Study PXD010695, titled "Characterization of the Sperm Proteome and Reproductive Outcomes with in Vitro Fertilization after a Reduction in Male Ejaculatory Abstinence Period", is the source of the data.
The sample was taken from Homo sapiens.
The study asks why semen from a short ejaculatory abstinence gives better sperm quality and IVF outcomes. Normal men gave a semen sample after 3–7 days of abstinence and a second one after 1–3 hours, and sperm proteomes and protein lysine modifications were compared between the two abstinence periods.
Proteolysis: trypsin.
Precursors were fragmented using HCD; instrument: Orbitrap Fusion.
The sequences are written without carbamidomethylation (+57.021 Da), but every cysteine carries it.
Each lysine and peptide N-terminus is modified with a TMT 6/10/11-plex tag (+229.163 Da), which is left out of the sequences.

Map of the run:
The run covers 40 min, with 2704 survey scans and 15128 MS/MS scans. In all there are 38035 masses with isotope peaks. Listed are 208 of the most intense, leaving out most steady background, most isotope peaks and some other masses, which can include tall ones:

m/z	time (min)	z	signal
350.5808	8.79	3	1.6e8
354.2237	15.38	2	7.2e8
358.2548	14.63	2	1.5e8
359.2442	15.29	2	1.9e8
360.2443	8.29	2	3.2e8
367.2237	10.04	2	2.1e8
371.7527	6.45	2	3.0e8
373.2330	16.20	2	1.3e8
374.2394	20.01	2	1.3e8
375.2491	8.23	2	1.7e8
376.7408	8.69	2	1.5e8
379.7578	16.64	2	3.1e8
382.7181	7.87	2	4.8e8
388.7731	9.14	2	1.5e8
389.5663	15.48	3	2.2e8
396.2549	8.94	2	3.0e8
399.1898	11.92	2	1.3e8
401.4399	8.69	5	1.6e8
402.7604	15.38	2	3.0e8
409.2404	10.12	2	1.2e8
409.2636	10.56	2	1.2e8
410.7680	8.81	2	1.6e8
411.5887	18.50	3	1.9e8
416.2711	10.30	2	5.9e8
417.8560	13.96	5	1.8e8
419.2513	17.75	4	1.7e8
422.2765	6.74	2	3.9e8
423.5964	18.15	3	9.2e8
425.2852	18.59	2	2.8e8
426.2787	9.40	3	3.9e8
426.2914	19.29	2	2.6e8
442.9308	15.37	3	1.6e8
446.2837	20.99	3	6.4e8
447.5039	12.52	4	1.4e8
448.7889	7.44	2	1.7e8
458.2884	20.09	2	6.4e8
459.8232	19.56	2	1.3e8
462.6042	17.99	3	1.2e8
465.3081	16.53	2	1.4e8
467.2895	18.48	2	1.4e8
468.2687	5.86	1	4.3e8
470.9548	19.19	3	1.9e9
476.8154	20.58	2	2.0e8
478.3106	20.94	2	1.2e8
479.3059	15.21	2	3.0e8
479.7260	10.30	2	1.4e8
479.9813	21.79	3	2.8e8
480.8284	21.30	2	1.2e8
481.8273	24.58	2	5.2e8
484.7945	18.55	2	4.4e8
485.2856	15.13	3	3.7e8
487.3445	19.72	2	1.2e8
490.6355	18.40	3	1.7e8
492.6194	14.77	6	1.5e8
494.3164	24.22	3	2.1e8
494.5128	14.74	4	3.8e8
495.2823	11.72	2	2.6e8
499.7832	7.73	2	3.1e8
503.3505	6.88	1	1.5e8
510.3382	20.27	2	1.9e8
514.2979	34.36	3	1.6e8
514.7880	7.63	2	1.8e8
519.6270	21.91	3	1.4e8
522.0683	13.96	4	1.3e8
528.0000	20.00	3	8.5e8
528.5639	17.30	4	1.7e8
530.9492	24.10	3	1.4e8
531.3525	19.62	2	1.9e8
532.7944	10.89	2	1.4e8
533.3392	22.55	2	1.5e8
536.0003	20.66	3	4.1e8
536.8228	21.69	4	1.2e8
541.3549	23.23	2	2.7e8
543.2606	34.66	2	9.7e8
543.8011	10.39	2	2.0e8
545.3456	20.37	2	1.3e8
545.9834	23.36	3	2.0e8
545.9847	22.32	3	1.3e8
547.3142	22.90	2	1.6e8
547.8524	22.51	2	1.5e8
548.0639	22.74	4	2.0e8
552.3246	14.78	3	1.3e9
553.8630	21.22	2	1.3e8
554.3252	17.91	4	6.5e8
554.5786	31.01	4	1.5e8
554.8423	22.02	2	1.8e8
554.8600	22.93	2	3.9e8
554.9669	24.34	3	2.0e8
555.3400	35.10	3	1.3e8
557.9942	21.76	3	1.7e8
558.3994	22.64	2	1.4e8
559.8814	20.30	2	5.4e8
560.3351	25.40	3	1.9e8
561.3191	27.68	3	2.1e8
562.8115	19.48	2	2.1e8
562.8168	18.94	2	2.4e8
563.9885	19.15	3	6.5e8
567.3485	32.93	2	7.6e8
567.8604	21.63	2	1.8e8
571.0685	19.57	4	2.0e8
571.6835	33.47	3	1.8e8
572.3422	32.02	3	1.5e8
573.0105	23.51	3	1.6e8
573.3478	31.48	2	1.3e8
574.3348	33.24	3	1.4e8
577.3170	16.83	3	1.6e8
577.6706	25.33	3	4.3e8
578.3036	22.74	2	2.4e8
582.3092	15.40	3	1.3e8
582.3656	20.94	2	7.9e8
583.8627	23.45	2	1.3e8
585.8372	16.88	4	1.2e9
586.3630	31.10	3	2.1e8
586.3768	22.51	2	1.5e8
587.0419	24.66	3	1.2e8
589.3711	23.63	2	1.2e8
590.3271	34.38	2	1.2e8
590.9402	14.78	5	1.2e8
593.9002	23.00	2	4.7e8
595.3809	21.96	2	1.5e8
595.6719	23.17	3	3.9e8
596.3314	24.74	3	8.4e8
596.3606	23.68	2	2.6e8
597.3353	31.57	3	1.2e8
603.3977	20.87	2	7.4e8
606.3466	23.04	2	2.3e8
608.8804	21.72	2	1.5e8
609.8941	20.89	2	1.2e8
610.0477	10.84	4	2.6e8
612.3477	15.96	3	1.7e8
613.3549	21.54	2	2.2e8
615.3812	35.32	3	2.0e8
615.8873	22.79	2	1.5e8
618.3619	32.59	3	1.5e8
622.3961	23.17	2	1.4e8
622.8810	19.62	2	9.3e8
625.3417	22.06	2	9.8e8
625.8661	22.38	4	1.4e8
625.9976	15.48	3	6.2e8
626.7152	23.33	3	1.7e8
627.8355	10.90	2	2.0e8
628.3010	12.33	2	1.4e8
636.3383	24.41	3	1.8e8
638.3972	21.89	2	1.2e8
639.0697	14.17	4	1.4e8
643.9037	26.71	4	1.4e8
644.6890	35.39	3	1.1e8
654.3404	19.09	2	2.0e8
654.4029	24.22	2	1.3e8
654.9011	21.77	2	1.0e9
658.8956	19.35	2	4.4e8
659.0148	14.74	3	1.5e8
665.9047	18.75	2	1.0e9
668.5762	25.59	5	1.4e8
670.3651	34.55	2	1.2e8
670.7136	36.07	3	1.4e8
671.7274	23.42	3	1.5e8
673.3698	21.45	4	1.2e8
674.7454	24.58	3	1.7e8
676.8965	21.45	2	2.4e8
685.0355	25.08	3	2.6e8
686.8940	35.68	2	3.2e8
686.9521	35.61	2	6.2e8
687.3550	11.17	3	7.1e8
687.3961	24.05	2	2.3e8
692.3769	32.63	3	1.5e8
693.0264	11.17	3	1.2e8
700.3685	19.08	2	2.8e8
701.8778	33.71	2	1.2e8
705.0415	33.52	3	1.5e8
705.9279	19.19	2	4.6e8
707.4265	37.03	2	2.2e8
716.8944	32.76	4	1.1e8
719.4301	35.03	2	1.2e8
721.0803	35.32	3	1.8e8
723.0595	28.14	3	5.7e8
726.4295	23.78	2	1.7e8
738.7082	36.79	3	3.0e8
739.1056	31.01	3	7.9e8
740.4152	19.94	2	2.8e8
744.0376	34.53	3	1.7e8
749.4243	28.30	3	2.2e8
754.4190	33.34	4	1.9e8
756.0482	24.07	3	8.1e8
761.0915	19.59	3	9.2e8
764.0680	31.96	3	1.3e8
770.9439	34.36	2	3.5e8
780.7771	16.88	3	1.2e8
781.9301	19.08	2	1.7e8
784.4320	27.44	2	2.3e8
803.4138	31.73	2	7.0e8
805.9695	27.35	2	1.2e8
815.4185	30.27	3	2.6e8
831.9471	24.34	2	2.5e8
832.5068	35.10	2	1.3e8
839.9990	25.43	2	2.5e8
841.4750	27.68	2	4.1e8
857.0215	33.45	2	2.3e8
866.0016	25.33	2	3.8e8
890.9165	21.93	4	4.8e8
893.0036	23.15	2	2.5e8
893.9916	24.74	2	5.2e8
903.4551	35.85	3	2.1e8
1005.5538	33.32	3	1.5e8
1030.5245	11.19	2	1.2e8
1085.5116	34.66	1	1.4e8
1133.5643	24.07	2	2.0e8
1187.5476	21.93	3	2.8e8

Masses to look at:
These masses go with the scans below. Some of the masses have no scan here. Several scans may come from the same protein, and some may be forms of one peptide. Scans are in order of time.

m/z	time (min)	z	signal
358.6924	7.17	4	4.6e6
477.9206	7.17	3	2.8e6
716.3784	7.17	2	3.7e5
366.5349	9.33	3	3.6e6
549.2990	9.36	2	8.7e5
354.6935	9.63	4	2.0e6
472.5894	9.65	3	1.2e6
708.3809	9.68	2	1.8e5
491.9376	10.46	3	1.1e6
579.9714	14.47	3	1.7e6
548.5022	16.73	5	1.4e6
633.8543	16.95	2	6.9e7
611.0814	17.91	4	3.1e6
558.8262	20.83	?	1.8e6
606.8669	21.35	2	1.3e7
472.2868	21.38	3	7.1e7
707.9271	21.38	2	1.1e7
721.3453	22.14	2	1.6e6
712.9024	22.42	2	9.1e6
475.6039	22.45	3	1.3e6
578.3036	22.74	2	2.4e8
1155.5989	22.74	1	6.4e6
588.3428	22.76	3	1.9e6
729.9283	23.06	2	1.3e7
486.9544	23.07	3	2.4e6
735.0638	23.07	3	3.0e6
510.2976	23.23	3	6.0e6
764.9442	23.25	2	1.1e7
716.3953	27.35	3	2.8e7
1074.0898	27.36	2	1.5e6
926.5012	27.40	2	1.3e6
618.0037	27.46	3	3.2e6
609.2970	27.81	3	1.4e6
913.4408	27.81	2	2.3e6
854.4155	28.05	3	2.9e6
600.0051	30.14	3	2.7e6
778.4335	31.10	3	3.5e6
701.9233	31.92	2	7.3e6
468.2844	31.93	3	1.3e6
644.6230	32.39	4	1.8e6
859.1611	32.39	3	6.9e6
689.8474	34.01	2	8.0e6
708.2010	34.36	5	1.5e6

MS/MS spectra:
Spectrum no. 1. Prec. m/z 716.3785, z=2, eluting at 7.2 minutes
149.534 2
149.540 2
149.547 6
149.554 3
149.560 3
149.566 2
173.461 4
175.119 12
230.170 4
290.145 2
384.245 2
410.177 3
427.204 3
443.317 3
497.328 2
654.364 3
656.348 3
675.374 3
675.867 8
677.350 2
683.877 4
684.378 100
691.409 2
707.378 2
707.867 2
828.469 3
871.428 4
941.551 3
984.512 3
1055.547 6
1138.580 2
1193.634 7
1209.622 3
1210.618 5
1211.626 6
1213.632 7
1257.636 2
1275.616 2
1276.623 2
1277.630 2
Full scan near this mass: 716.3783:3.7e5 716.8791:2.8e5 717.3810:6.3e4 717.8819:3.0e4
Assignments: 175.119 (y1), 230.170 (whole tag), 290.145 (y2), 384.245 (b2-CH4SO), 410.177 (y3-NH3), 427.204 (y3), 497.328 (b3-CH4SO), 677.350 (y5), 684.378 (parent-CH4SO^2), 691.409 (b5-CH4SO), 707.378 (parent-H2O^2), 707.867 (parent-NH3^2), 828.469 (b6-CH4SO), 871.428 (y7), 941.551 (b7-CH4SO), 984.512 (y8), 1055.547 (y9), 1193.634 (b9-CH4SO), 1257.636 (b9)
Sequence: M[Oxidation]AIGHHIHDR
Probability correct: 99%

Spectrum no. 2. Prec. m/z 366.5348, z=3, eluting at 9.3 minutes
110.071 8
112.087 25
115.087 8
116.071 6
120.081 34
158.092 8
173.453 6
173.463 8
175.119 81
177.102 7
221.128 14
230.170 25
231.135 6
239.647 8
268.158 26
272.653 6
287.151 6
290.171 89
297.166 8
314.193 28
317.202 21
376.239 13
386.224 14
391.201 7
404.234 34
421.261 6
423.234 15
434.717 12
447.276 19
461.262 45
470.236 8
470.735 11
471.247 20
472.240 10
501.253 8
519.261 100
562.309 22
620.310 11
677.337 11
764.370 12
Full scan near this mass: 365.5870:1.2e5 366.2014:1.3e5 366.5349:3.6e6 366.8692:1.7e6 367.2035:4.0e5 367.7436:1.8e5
Assignments: 112.087 (R-NH3 immonium), 120.081 (F immonium), 158.092 (y1-NH3), 175.119 (y1), 230.170 (whole tag), 231.135 (y3-NH3^2), 239.647 (y3^2), 290.171 (y4^2), 314.193 (y2-NH3), 317.202 (b1), 376.239 (a2), 386.224 (b2-H2O), 391.201 (y6^2), 404.234 (b2), 461.262 (y3-NH3), 501.253 (b3-H2O), 519.261 (b3), 562.309 (y4-NH3), 620.310 (b4), 677.337 (y5-NH3), 764.370 (y6-NH3)
Sequence: SSDTFRR
Probability correct: 99%

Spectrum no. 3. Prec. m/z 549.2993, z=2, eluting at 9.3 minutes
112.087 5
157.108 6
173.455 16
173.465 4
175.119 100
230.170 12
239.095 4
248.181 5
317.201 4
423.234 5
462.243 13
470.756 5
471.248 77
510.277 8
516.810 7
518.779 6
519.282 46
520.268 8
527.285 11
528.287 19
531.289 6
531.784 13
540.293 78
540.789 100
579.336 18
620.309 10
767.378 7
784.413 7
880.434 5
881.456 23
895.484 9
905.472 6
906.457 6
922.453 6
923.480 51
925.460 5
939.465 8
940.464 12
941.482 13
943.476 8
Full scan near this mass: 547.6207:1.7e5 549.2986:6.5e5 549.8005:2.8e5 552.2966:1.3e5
The same neutral mass as scan 2, at another charge and at about the same time. Shared peaks include that scan's b1, b4 and y1.
Assignments: 112.087 (R-NH3 immonium), 157.108 (y1-H2O), 175.119 (y1), 230.170 (whole tag), 317.201 (b1), 462.243 (b6^2), 540.293 (parent-H2O^2), 540.789 (parent-NH3^2), 579.336 (y4), 620.309 (b4), 767.378 (b5), 895.484 (a6), 905.472 (b6-H2O), 906.457 (b6-NH3), 923.480 (b6)
Sequence: SSDTFRR
Probability correct: 85%
Also possible: anything else, probability 15%

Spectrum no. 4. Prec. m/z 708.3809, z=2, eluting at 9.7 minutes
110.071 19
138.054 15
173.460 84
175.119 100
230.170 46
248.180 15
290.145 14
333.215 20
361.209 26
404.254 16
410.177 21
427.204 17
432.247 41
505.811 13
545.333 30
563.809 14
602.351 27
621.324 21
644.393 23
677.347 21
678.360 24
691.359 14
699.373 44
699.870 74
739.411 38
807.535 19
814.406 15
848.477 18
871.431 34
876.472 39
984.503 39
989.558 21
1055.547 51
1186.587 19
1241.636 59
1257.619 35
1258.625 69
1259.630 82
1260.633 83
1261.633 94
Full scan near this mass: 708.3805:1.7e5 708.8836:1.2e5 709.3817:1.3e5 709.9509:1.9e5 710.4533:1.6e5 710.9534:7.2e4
Compared with scan 1, the neutral mass is about 16.00 Da lighter. Recurring here: that scan's y1, y2, y3, y5, y7, y8 and y9. Shifted by that mass: that scan's b9 to 1241.636.
Assignments: 110.071 (H immonium), 175.119 (y1), 230.170 (whole tag), 290.145 (y2), 333.215 (a1), 361.209 (b1), 404.254 (a2), 410.177 (y3-NH3), 427.204 (y3), 432.247 (b2), 545.333 (b3), 563.809 (b8^2), 602.351 (b4), 621.324 (b9^2), 677.347 (y5), 699.373 (parent-H2O^2), 699.870 (parent-NH3^2), 739.411 (b5), 814.406 (y6), 848.477 (a6), 871.431 (y7), 876.472 (b6), 984.503 (y8), 989.558 (b7), 1055.547 (y9), 1241.636 (b9)
Sequence: MAIGHHIHDR
Probability correct: 99%

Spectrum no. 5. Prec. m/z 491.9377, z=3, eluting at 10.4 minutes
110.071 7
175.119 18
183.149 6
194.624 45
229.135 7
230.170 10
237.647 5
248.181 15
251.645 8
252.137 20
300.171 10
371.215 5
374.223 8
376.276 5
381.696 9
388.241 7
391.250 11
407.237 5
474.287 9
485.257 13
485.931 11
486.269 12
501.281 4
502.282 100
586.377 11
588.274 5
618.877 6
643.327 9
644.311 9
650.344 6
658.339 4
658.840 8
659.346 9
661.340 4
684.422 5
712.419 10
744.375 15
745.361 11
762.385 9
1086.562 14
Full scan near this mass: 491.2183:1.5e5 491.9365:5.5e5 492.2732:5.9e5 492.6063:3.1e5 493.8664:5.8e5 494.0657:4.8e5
Assignments: 175.119 (y1), 194.624 (y3^2), 230.170 (whole tag), 252.137 (y4^2), 371.215 (y3-NH3), 374.223 (b2), 381.696 (y7^2), 388.241 (y3), 474.287 (a3), 485.257 (b3-NH3), 485.931 (parent-H2O^3), 486.269 (parent-H2O^3+i), 502.282 (b3), 643.327 (y6-H2O), 644.311 (y6-NH3), 650.344 (b11^2), 661.340 (y6), 684.422 (a5), 712.419 (b5), 744.375 (y7-H2O), 745.361 (y7-NH3), 762.385 (y7), 1086.562 (b9)
Sequence: SGQPLTGTN[Deamidated]GRR
Probability correct: 99%

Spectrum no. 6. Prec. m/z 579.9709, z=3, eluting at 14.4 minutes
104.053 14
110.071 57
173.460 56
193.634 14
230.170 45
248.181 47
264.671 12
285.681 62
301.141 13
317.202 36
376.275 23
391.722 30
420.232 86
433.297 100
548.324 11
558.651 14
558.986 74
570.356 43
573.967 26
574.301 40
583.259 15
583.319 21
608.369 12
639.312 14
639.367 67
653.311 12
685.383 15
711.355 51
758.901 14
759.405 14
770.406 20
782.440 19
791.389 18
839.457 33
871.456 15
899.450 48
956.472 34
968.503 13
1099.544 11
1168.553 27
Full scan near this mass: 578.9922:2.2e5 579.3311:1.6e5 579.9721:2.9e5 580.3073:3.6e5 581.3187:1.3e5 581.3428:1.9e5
Assignments: 104.053 (M immonium), 110.071 (H immonium), 230.170 (whole tag), 285.681 (y3^2), 317.202 (b1), 376.275 (y1), 391.722 (y5^2), 420.232 (y6^2), 433.297 (y2), 570.356 (y3), 573.967 (parent-H2O^3), 574.301 (parent-NH3^3), 639.367 (b4), 653.311 (b10^2), 685.383 (y4), 711.355 (y11^2), 770.406 (b5), 782.440 (y5), 839.457 (y6), 871.456 (a6), 899.450 (b6), 956.472 (b7), 968.503 (y7), 1099.544 (y8), 1168.553 (b9)
Sequence: SPPQMEGPDHGK
Probability correct: 99%

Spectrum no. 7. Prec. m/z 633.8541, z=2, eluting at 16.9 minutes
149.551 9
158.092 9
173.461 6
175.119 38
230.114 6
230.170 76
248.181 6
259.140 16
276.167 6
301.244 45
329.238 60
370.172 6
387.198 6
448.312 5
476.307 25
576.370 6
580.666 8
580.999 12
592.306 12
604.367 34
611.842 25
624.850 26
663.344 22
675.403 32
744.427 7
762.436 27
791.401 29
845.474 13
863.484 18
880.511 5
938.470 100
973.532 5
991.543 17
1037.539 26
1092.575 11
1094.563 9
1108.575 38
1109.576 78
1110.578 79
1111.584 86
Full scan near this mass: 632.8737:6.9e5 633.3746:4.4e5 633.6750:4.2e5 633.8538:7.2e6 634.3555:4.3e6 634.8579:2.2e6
Assignments: 158.092 (y1-NH3), 175.119 (y1), 230.114 (internal TQ), 230.170 (whole tag), 259.140 (y2-NH3), 276.167 (y2), 301.244 (a1), 329.238 (b1), 387.198 (y3-NH3), 448.312 (a2), 476.307 (b2), 576.370 (a3), 592.306 (y5), 604.367 (b3), 624.850 (parent-H2O^2), 663.344 (y6), 675.403 (b4), 744.427 (b5-H2O), 762.436 (b5), 791.401 (y7), 845.474 (b6-H2O), 863.484 (b6), 938.470 (y8), 973.532 (b7-H2O), 991.543 (b7)
Sequence: VFQASTQTR
Probability correct: 99%

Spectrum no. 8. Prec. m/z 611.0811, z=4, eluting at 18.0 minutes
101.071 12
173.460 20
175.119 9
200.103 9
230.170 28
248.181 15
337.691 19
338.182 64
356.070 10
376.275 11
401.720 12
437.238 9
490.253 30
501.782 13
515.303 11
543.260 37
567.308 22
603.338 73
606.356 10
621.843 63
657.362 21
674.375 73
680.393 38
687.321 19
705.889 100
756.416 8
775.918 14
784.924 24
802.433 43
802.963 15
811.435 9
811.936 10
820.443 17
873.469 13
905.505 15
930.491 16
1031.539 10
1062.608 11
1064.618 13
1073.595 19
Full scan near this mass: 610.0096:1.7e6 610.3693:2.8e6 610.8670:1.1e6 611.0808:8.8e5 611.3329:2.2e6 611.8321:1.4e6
Assignments: 101.071 (Q immonium), 175.119 (y1), 200.103 (internal AQ), 230.170 (whole tag), 338.182 (y2), 490.253 (b2), 603.338 (b3), 621.843 (y8^2), 657.362 (y9^2), 674.375 (b4), 687.321 (y5), 705.889 (y10^2), 756.416 (y11^2), 775.918 (y12-H2O^2), 784.924 (y12^2), 802.433 (b5), 811.435 (y13-H2O^2), 811.936 (y13-NH3^2), 820.443 (y13^2), 873.469 (b6), 905.505 (internal PTKPHD), 930.491 (b7), 1031.539 (b8)
Sequence: MELAQAGTPAPTKPHDYR
Probability correct: 99%

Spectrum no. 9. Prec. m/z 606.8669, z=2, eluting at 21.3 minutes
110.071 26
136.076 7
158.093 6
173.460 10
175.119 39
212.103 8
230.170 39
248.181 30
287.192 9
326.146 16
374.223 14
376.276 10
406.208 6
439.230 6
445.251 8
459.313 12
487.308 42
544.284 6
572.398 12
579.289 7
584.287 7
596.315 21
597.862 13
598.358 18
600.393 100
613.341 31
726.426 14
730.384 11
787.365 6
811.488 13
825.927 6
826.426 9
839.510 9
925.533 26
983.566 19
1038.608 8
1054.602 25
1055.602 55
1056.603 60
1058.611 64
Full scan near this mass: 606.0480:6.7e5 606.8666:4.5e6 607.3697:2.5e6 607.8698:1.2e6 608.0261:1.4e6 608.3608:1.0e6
Assignments: 158.093 (y1-NH3), 175.119 (y1), 212.103 (internal PN), 230.170 (whole tag), 287.192 (b1), 326.146 (internal PNN), 374.223 (b2), 439.230 (internal IPNN), 459.313 (a3), 487.308 (b3), 572.398 (a4), 596.315 (y5-NH3), 597.862 (parent-H2O^2), 598.358 (parent-NH3^2), 600.393 (b4), 613.341 (y5), 726.426 (y6), 811.488 (b6), 839.510 (y7), 925.533 (b7), 1038.608 (b8)
Sequence: GSIIPNNIR
Probability correct: 99%

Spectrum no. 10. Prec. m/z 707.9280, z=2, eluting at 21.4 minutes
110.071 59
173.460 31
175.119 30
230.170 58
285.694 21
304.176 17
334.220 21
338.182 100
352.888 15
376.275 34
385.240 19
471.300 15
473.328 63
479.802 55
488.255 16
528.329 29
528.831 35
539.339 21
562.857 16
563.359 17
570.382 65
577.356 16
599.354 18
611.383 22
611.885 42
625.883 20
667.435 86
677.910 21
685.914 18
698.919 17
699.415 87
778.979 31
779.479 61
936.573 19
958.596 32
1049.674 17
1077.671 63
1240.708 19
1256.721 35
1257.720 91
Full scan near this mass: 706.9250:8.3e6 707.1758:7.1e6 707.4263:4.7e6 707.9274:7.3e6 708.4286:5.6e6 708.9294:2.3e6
Assignments: 175.119 (y1), 230.170 (whole tag), 338.182 (y2), 539.339 (b5^2), 698.919 (parent-H2O^2), 699.415 (parent-NH3^2), 1049.674 (a5), 1077.671 (b5)
Sequence: KLTFEYR
Probability correct: 85%
Also possible: anything else, probability 15%
Probable co-eluting peptide: EEIKPPPPPLPPHPATPPPK [z=4] - 376.275 (y1), 473.328 (y2), 488.255 (b2), 570.382 (y3), 667.435 (y4), 936.573 (y7), 958.596 (b4)

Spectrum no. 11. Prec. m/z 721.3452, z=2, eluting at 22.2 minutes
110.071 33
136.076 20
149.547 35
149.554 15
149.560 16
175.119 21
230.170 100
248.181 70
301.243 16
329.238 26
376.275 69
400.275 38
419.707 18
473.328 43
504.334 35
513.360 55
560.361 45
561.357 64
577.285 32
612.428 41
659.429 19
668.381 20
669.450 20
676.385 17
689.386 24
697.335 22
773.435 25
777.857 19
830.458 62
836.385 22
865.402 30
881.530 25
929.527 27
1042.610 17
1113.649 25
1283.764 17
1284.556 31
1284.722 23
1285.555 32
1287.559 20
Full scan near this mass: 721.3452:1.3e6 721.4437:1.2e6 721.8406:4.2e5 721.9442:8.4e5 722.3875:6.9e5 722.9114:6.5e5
Assignments: 175.119 (y1), 230.170 (whole tag), 577.285 (b3), 836.385 (b5), 865.402 (y7)
Sequence: TMDQMVSNMR
Probability correct: 55%
Also possible: anything else, probability 45%

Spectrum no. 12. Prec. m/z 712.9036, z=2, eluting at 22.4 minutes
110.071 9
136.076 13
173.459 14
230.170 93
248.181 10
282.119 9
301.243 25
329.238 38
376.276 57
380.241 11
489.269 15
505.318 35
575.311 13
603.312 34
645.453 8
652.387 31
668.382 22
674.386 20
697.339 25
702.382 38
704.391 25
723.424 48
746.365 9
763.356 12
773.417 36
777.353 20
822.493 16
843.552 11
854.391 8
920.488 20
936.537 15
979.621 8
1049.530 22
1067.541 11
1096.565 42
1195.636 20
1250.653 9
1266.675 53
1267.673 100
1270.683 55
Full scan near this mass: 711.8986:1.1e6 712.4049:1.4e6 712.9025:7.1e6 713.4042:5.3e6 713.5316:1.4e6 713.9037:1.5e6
Assignments: 230.170 (whole tag), 301.243 (a1), 329.238 (b1), 376.276 (y1), 489.269 (b2), 505.318 (y2), 603.312 (b3), 652.387 (y3), 674.386 (a4), 702.382 (b4), 704.391 (parent-NH3^2), 723.424 (y4), 773.417 (b5), 822.493 (y5), 920.488 (b6), 936.537 (y6), 1049.530 (b7), 1096.565 (y7)
Sequence: VCNVAFEK
Probability correct: 99%

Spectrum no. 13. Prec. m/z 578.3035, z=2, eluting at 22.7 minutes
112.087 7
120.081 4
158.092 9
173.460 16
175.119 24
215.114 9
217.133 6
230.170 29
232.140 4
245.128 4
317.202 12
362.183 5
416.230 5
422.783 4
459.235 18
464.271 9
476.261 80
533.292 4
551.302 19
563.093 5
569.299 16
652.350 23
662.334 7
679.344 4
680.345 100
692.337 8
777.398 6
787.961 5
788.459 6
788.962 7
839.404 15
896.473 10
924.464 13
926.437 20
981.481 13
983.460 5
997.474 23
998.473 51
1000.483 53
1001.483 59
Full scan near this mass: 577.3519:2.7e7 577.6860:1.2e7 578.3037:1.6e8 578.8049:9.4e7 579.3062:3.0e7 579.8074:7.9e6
Assignments: 112.087 (R-NH3 immonium), 120.081 (F immonium), 158.092 (y1-NH3), 175.119 (y1), 215.114 (y2-NH3), 217.133 (internal PF-CO), 230.170 (whole tag), 232.140 (y2), 245.128 (internal PF), 317.202 (b1), 362.183 (y3-NH3), 459.235 (y4-NH3), 464.271 (b2), 476.261 (y4), 533.292 (b3-H2O), 551.302 (b3), 569.299 (parent-H2O^2), 652.350 (a4), 662.334 (b4-H2O), 680.345 (b4), 692.337 (y6), 777.398 (b5), 839.404 (y7), 896.473 (a6), 924.464 (b6), 981.481 (b7)
Sequence: SFSEPFGR
Probability correct: 99%

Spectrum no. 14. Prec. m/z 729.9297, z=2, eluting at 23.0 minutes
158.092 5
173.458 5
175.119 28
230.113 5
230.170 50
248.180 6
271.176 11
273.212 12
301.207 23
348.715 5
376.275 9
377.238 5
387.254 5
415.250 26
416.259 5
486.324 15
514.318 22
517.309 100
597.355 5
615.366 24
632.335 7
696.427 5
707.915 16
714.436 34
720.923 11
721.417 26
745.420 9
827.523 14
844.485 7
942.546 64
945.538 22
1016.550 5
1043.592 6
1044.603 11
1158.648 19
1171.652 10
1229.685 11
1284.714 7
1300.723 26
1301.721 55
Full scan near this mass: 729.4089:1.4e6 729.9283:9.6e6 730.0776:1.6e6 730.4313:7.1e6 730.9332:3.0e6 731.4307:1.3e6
Assignments: 158.092 (y1-NH3), 175.119 (y1), 230.113 (internal TQ), 230.170 (whole tag), 271.176 (y2-NH3), 273.212 (a1), 301.207 (b1), 387.254 (a2), 415.250 (b2), 416.259 (y3), 486.324 (a3), 514.318 (b3), 517.309 (y4), 597.355 (b4-H2O), 615.366 (b4), 632.335 (y5), 696.427 (b5-H2O), 714.436 (b5), 720.923 (parent-H2O^2), 721.417 (parent-NH3^2), 745.420 (y6), 827.523 (b6), 844.485 (y7), 942.546 (b7), 945.538 (y8), 1043.592 (b8), 1044.603 (y9), 1158.648 (y10), 1171.652 (b9)
Sequence: ANVTVLDTQIR
Probability correct: 99%

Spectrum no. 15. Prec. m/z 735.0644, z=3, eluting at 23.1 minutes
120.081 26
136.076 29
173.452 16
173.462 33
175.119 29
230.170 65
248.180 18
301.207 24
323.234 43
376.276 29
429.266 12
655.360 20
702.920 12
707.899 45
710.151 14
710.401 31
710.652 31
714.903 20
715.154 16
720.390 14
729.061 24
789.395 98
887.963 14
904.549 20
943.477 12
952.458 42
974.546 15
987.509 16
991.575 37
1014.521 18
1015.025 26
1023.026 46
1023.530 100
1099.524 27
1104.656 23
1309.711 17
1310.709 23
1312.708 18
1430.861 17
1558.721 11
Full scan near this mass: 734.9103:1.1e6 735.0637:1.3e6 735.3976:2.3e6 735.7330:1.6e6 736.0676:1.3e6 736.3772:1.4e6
Assignments: 120.081 (F immonium), 136.076 (Y immonium), 175.119 (y1), 230.170 (whole tag), 301.207 (b1), 323.234 (y3^2), 429.266 (b2), 707.899 (y10^2), 729.061 (parent-H2O^3), 789.395 (b6), 887.963 (y14^2), 904.549 (y6), 943.477 (y15-NH3^2), 952.458 (b7), 974.546 (y7-NH3), 991.575 (y7), 1099.524 (b8), 1104.656 (y8), 1558.721 (b13)
Sequence: AQGSTDYFLSSGDKIR
Probability correct: 99%

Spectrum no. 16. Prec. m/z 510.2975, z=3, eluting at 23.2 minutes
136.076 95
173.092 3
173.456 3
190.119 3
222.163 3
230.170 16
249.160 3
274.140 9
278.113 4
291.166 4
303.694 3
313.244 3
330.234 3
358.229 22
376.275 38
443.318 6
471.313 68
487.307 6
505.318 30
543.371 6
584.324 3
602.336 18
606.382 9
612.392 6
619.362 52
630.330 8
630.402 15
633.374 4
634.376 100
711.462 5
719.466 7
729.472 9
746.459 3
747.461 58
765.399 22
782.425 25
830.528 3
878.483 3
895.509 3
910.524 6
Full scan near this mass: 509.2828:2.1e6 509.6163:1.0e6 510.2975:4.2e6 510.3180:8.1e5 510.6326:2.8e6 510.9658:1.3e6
Assignments: 136.076 (Y immonium), 230.170 (whole tag), 278.113 (internal YN), 330.234 (a1), 358.229 (b1), 376.275 (y1), 443.318 (a2), 471.313 (b2), 487.307 (y2-H2O), 505.318 (y2), 602.336 (y3-NH3), 606.382 (a3), 619.362 (y3), 634.376 (b3), 719.466 (a4), 747.461 (b4), 765.399 (y4-NH3), 782.425 (y4), 878.483 (y5-NH3), 895.509 (y5), 910.524 (b5)
Sequence: QIYIYNEK
Probability correct: 99%

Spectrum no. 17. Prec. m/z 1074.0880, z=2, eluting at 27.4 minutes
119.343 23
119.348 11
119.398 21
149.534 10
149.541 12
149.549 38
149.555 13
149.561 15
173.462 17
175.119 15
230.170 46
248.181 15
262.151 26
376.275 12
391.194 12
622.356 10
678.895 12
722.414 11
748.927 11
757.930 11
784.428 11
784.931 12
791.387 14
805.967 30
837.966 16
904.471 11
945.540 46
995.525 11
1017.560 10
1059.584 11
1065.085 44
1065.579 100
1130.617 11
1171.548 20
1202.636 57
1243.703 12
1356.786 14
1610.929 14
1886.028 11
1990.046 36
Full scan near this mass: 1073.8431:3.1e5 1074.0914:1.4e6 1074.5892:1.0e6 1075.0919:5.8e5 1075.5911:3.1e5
Assignments: 175.119 (y1), 230.170 (whole tag), 262.151 (y2), 391.194 (y3), 622.356 (b7^2), 678.895 (b8^2), 722.414 (b9^2), 748.927 (b10-H2O^2), 757.930 (b10^2), 791.387 (y7), 805.967 (b11-NH3^2), 837.966 (y13^2), 904.471 (y8), 945.540 (b4), 1017.560 (y9), 1059.584 (b5), 1065.085 (parent-H2O^2), 1065.579 (parent-NH3^2), 1130.617 (b6), 1202.636 (y11), 1243.703 (b7), 1356.786 (b8), 1886.028 (b13)
Sequence: NEKDNALLSAIEESR
Probability correct: 99%

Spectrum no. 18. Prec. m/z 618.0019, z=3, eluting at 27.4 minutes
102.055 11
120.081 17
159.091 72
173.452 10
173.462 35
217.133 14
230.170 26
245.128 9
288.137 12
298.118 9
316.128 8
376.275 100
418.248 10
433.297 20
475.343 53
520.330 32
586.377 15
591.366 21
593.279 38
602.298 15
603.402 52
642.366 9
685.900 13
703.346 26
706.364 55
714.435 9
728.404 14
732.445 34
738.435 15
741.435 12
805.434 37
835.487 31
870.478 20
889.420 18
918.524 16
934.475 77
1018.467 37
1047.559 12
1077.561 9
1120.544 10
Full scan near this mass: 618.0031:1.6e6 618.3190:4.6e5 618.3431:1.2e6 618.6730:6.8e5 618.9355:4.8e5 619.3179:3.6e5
Assignments: 102.055 (E immonium), 159.091 (W immonium), 230.170 (whole tag), 298.118 (internal EW-H2O), 316.128 (internal EW), 376.275 (y1), 418.248 (a2), 475.343 (y2), 586.377 (y3-NH3), 593.279 (b3), 603.402 (y3), 642.366 (b4-CH4SO), 706.364 (b4), 714.435 (y4-H2O), 732.445 (y4), 741.435 (b5-CH4SO), 805.434 (b5), 870.478 (b6-CH4SO), 918.524 (y5), 934.475 (b6), 1047.559 (y6), 1120.544 (b7)
Sequence: ESM[Oxidation]LVEWEQVK
Probability correct: 99%
Probable co-eluting peptide: AADDTWEPFASGK [z=3] - 433.297 (y2), 520.330 (y3), 591.366 (y4), 602.298 (b4), 703.346 (b5), 738.435 (y5), 835.487 (y6), 889.420 (b6), 1018.467 (b7)

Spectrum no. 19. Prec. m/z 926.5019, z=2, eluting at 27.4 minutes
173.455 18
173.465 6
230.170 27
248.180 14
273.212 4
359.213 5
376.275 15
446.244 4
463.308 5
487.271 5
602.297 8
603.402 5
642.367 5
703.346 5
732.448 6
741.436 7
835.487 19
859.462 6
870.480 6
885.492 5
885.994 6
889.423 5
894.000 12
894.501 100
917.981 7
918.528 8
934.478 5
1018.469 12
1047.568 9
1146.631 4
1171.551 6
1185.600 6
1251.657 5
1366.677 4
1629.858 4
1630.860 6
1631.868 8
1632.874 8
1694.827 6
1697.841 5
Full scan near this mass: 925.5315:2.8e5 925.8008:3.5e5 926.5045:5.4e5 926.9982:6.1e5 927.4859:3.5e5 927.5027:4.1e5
Same neutral mass as scan 18, at another charge and at about the same time. Shared peaks include that scan's b6, y1, y3, y4, y5 and y6.
Assignments: 230.170 (whole tag), 359.213 (b1), 376.275 (y1), 446.244 (b2), 603.402 (y3), 642.367 (b4-CH4SO), 732.448 (y4), 741.436 (b5-CH4SO), 870.480 (b6-CH4SO), 894.501 (parent-CH4SO^2), 917.981 (parent-NH3^2), 918.528 (y5), 934.478 (b6), 1047.568 (y6), 1146.631 (y7), 1185.600 (b8-CH4SO)
Sequence: ESM[Oxidation]LVEWEQVK
Probability correct: 99%
Probable co-eluting peptide: AADDTWEPFASGK [z=2] - 487.271 (b3), 602.297 (b4), 703.346 (b5), 835.487 (y6), 889.423 (b6), 1018.469 (b7), 1251.657 (y9), 1366.677 (y10)

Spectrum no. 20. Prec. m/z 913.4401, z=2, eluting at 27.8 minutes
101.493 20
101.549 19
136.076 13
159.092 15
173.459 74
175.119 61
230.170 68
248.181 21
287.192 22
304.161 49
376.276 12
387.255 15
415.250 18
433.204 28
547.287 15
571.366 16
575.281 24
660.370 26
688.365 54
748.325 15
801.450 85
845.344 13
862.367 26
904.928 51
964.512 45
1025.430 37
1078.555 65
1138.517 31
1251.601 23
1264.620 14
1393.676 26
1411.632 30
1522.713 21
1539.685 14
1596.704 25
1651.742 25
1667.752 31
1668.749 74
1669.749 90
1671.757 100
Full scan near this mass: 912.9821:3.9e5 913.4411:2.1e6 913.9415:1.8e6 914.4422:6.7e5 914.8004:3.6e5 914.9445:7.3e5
Assignments: 136.076 (Y immonium), 159.092 (W immonium), 175.119 (y1), 230.170 (whole tag), 287.192 (b1), 304.161 (y2), 387.255 (a2), 415.250 (b2), 433.204 (y3), 547.287 (a3), 575.281 (b3), 660.370 (a4), 688.365 (b4), 748.325 (y5), 801.450 (b5), 845.344 (y6-NH3), 862.367 (y6), 904.928 (parent-NH3^2), 964.512 (b6), 1025.430 (y7), 1078.555 (b7), 1138.517 (y8), 1251.601 (y9), 1393.676 (b9), 1411.632 (y10), 1522.713 (b10), 1539.685 (y11)
Sequence: GQCLLYNWEEER
Probability correct: 99%

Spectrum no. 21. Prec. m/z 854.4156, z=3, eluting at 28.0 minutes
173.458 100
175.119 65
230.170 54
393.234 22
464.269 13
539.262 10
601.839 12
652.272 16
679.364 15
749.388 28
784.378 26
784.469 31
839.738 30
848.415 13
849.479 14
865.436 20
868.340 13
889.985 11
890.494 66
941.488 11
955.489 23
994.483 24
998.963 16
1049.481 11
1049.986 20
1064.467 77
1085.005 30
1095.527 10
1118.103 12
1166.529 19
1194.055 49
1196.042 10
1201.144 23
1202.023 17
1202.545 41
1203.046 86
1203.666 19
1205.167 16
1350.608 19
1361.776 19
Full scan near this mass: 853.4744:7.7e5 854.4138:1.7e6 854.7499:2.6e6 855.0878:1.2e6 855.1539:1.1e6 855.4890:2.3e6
Assignments: 175.119 (y1), 230.170 (whole tag), 393.234 (b1), 464.269 (b2), 652.272 (y5), 679.364 (b5), 749.388 (b11^2), 784.378 (y13^2), 848.415 (parent-H2O^3), 865.436 (b6), 868.340 (y7), 955.489 (b15^2), 994.483 (b7), 998.963 (y17^2), 1049.481 (y18^2), 1049.986 (y18^2+i), 1064.467 (y9), 1085.005 (y19^2), 1095.527 (b8), 1194.055 (b19^2), 1202.545 (y10-H2O), 1350.608 (y11-NH3)
Sequence: YATGGWETVFRPVSETCTDR
Probability correct: 99%

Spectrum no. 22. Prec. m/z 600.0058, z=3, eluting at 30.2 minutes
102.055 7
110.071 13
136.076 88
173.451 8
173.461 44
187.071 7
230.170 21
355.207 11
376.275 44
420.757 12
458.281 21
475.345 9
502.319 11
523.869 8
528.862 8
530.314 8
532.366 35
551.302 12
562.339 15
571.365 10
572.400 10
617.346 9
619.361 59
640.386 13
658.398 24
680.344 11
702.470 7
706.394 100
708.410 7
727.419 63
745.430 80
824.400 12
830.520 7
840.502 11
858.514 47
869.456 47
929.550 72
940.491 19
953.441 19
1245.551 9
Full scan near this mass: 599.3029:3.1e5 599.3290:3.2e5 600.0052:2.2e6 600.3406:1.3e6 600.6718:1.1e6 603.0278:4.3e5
Assignments: 136.076 (Y immonium), 187.071 (y2-H2O), 230.170 (whole tag), 458.281 (b2), 502.319 (internal SGK), 530.314 (internal GKD), 562.339 (y3), 571.365 (b3), 617.346 (internal SGKD), 619.361 (y4), 640.386 (b4-H2O), 658.398 (b4), 706.394 (y5), 727.419 (b5-H2O), 745.430 (b5), 830.520 (a6), 840.502 (b6-H2O), 858.514 (b6), 869.456 (y6), 929.550 (b7), 940.491 (y7)
Sequence: LDLSSLAYSGKDA
Probability correct: 99%

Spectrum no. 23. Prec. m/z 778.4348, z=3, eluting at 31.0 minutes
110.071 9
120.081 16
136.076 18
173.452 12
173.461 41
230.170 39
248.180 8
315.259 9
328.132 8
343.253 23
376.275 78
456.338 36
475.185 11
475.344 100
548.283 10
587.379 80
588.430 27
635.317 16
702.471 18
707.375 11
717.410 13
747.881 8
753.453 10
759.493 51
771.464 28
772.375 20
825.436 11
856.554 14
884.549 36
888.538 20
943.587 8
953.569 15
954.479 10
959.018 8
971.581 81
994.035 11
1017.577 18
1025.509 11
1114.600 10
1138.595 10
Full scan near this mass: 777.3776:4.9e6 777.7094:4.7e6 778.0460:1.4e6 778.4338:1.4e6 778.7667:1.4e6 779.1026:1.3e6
Assignments: 230.170 (whole tag), 315.259 (a1), 343.253 (b1), 376.275 (y1), 456.338 (b2), 475.185 (internal PTM[Oxidation]E), 475.344 (y2), 587.379 (b3), 588.430 (y3), 702.471 (y4), 753.453 (b5-H2O), 759.493 (y5), 771.464 (b5), 825.436 (y13^2), 856.554 (a6), 884.549 (b6), 888.538 (y6), 943.587 (a7), 953.569 (b7-H2O), 971.581 (b7), 1017.577 (y7)
Sequence: ILMPSLSPTM[Oxidation]EEGNIVK
Probability correct: 99%

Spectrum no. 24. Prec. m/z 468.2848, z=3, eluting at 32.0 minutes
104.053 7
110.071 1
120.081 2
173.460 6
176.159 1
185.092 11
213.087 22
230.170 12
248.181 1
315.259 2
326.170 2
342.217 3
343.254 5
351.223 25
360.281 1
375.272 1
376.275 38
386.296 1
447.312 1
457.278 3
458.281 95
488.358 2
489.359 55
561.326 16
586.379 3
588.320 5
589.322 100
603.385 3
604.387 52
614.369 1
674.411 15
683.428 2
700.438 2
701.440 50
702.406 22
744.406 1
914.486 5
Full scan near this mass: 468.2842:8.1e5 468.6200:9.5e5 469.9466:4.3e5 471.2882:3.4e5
Assignments: 104.053 (M immonium), 185.092 (internal PD-CO), 213.087 (internal PD), 230.170 (whole tag), 315.259 (a1), 326.170 (internal IPD), 342.217 (y4-H2O^2), 343.254 (b1), 351.223 (y4^2), 376.275 (y1), 458.281 (b2), 489.359 (y2), 561.326 (a3), 586.379 (y3-H2O), 589.322 (b3), 604.387 (y3), 674.411 (a4), 683.428 (y4-H2O), 701.440 (y4), 702.406 (b4), 914.486 (b6)
Sequence: LDMIPDLK
Probability correct: 99%

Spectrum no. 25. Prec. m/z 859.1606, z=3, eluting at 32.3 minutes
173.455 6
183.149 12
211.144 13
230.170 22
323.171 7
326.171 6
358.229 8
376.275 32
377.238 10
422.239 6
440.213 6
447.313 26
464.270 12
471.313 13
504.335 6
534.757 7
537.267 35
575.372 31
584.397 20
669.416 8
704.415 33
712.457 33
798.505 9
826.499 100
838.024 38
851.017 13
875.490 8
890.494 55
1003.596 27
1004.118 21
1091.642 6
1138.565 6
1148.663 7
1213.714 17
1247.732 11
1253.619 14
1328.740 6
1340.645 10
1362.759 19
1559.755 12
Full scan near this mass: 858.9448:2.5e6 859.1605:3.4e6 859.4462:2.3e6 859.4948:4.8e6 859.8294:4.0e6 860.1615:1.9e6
Assignments: 183.149 (internal PI-CO), 211.144 (internal PI), 230.170 (whole tag), 323.171 (internal PPAG), 326.171 (internal DPI), 358.229 (b1), 376.275 (y1), 422.239 (internal PPAGV), 440.213 (internal PAGVD), 447.313 (y2), 471.313 (b2), 537.267 (internal PPAGVD), 575.372 (y3), 584.397 (b3), 704.415 (y4), 712.457 (b4), 798.505 (a5), 826.499 (b5), 875.490 (y14^2), 890.494 (y5), 1091.642 (b8), 1148.663 (b9), 1213.714 (y8), 1247.732 (b10), 1328.740 (y9), 1362.759 (b11)
Sequence: QLLQNPPAGVDPIIWEQAK
Probability correct: 99%

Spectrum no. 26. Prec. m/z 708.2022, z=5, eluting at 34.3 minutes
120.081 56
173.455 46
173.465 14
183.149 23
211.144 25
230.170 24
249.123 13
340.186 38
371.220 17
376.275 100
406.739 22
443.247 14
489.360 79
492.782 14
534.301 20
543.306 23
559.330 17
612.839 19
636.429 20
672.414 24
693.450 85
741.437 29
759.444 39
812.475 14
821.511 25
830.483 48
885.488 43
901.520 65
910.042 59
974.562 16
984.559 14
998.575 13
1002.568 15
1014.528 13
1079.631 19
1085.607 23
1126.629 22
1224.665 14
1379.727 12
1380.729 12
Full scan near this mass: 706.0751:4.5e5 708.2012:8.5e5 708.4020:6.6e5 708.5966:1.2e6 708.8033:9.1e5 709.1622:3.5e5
Assignments: 120.081 (F immonium), 183.149 (internal PL-CO), 211.144 (internal PL), 230.170 (whole tag), 249.123 (internal TF), 340.186 (internal EPL), 376.275 (y1), 489.360 (y2), 559.330 (b3), 636.429 (y3), 672.414 (b4), 693.450 (y4), 741.437 (b5-H2O), 759.444 (b5), 812.475 (b6-H2O), 821.511 (y5), 830.483 (b6), 885.488 (internal PVKDTD), 901.520 (b7), 910.042 (y12^2), 974.562 (y13^2), 984.559 (b8-H2O), 1002.568 (b8), 1079.631 (y15^2), 1085.607 (b9-H2O), 1379.727 (b11), 1380.729 (b11+i)
Sequence: LESLSAATTFEPLEPVKDTDIQGFLK
Probability correct: 99%

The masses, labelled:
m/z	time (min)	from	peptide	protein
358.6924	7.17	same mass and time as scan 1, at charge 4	M[Oxidation]AIGHHIHDR	MLF1
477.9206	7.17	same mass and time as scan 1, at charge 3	M[Oxidation]AIGHHIHDR	MLF1
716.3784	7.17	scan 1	M[Oxidation]AIGHHIHDR	MLF1
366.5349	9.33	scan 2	SSDTFRR	MYOF
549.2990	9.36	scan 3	SSDTFRR	MYOF
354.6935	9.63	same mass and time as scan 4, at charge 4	MAIGHHIHDR	MLF1
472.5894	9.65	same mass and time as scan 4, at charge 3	MAIGHHIHDR	MLF1
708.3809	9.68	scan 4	MAIGHHIHDR	MLF1
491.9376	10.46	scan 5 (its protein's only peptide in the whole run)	SGQPLTGTN[Deamidated]GRR	MTMR9 (rests on one peptide)
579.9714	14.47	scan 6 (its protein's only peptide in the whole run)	SPPQMEGPDHGK	NMNAT3 (rests on one peptide)
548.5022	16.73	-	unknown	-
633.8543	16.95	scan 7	VFQASTQTR	MLF1
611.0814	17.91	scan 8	MELAQAGTPAPTKPHDYR	SPAG8
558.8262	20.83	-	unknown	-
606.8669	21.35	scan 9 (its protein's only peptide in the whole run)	GSIIPNNIR	CIMIP4 (rests on one peptide)
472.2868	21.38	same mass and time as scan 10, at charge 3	KLTFEYR	PTPA
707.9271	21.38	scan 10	KLTFEYR	PTPA
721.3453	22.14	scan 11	TMDQMVSNMR (uncertain)	MLF1, if the peptide is right
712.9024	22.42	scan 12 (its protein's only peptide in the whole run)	VCNVAFEK	PPP1R3D (rests on one peptide)
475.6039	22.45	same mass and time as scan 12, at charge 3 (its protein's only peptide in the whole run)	VCNVAFEK	PPP1R3D (rests on one peptide)
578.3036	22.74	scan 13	SFSEPFGR	MLF1
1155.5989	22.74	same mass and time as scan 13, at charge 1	SFSEPFGR	MLF1
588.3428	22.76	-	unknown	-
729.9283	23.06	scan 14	ANVTVLDTQIR	MYOF
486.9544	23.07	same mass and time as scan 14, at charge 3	ANVTVLDTQIR	MYOF
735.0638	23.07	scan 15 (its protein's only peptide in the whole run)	AQGSTDYFLSSGDKIR	PHYHD1 (rests on one peptide)
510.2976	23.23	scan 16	QIYIYNEK	NUP93
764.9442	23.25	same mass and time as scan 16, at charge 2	QIYIYNEK	NUP93
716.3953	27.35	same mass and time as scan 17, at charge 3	NEKDNALLSAIEESR	NUP93
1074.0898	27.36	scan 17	NEKDNALLSAIEESR	NUP93
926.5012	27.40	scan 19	ESM[Oxidation]LVEWEQVK	NUP93
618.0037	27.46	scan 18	ESM[Oxidation]LVEWEQVK	NUP93
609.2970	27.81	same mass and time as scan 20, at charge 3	GQCLLYNWEEER	SPAG8
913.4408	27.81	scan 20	GQCLLYNWEEER	SPAG8
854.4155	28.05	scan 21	YATGGWETVFRPVSETCTDR	FUT8
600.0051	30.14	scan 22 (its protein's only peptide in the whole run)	LDLSSLAYSGKDA	FXN (rests on one peptide)
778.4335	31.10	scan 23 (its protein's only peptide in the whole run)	ILMPSLSPTM[Oxidation]EEGNIVK	PDHX (rests on one peptide)
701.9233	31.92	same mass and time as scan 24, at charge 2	LDMIPDLK	MYOF
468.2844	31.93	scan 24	LDMIPDLK	MYOF
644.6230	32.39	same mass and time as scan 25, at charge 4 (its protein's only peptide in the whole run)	QLLQNPPAGVDPIIWEQAK	NUP54 (rests on one peptide)
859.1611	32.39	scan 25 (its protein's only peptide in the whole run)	QLLQNPPAGVDPIIWEQAK	NUP54 (rests on one peptide)
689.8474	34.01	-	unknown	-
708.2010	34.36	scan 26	LESLSAATTFEPLEPVKDTDIQGFLK	NUP93

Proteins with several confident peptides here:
- Scans 1, 4, 7 and 13: 3 peptides of Myeloid leukemia factor 1 (MLF1, P58340). These scans cover residues 32-39, 123-131 and 154-163 of its 268 residues. Scan 11 may belong here too.
- Scans 2, 3, 14 and 24: 3 peptides of Myoferlin (MYOF, Q9NZM1). These scans cover residues 713-723, 1067-1073 and 1921-1928 of its 2061 residues.
- Scans 8 and 20: 2 peptides of Sperm-associated antigen 8 (SPAG8, Q99932). These scans cover residues 278-289 and 388-405 of its 485 residues.
- Scans 16, 17, 18, 19 and 26: 4 peptides of Nuclear pore complex protein Nup93 (NUP93, Q8N1F7). These scans cover residues 78-118, 131-141 and 188-195 of its 819 residues.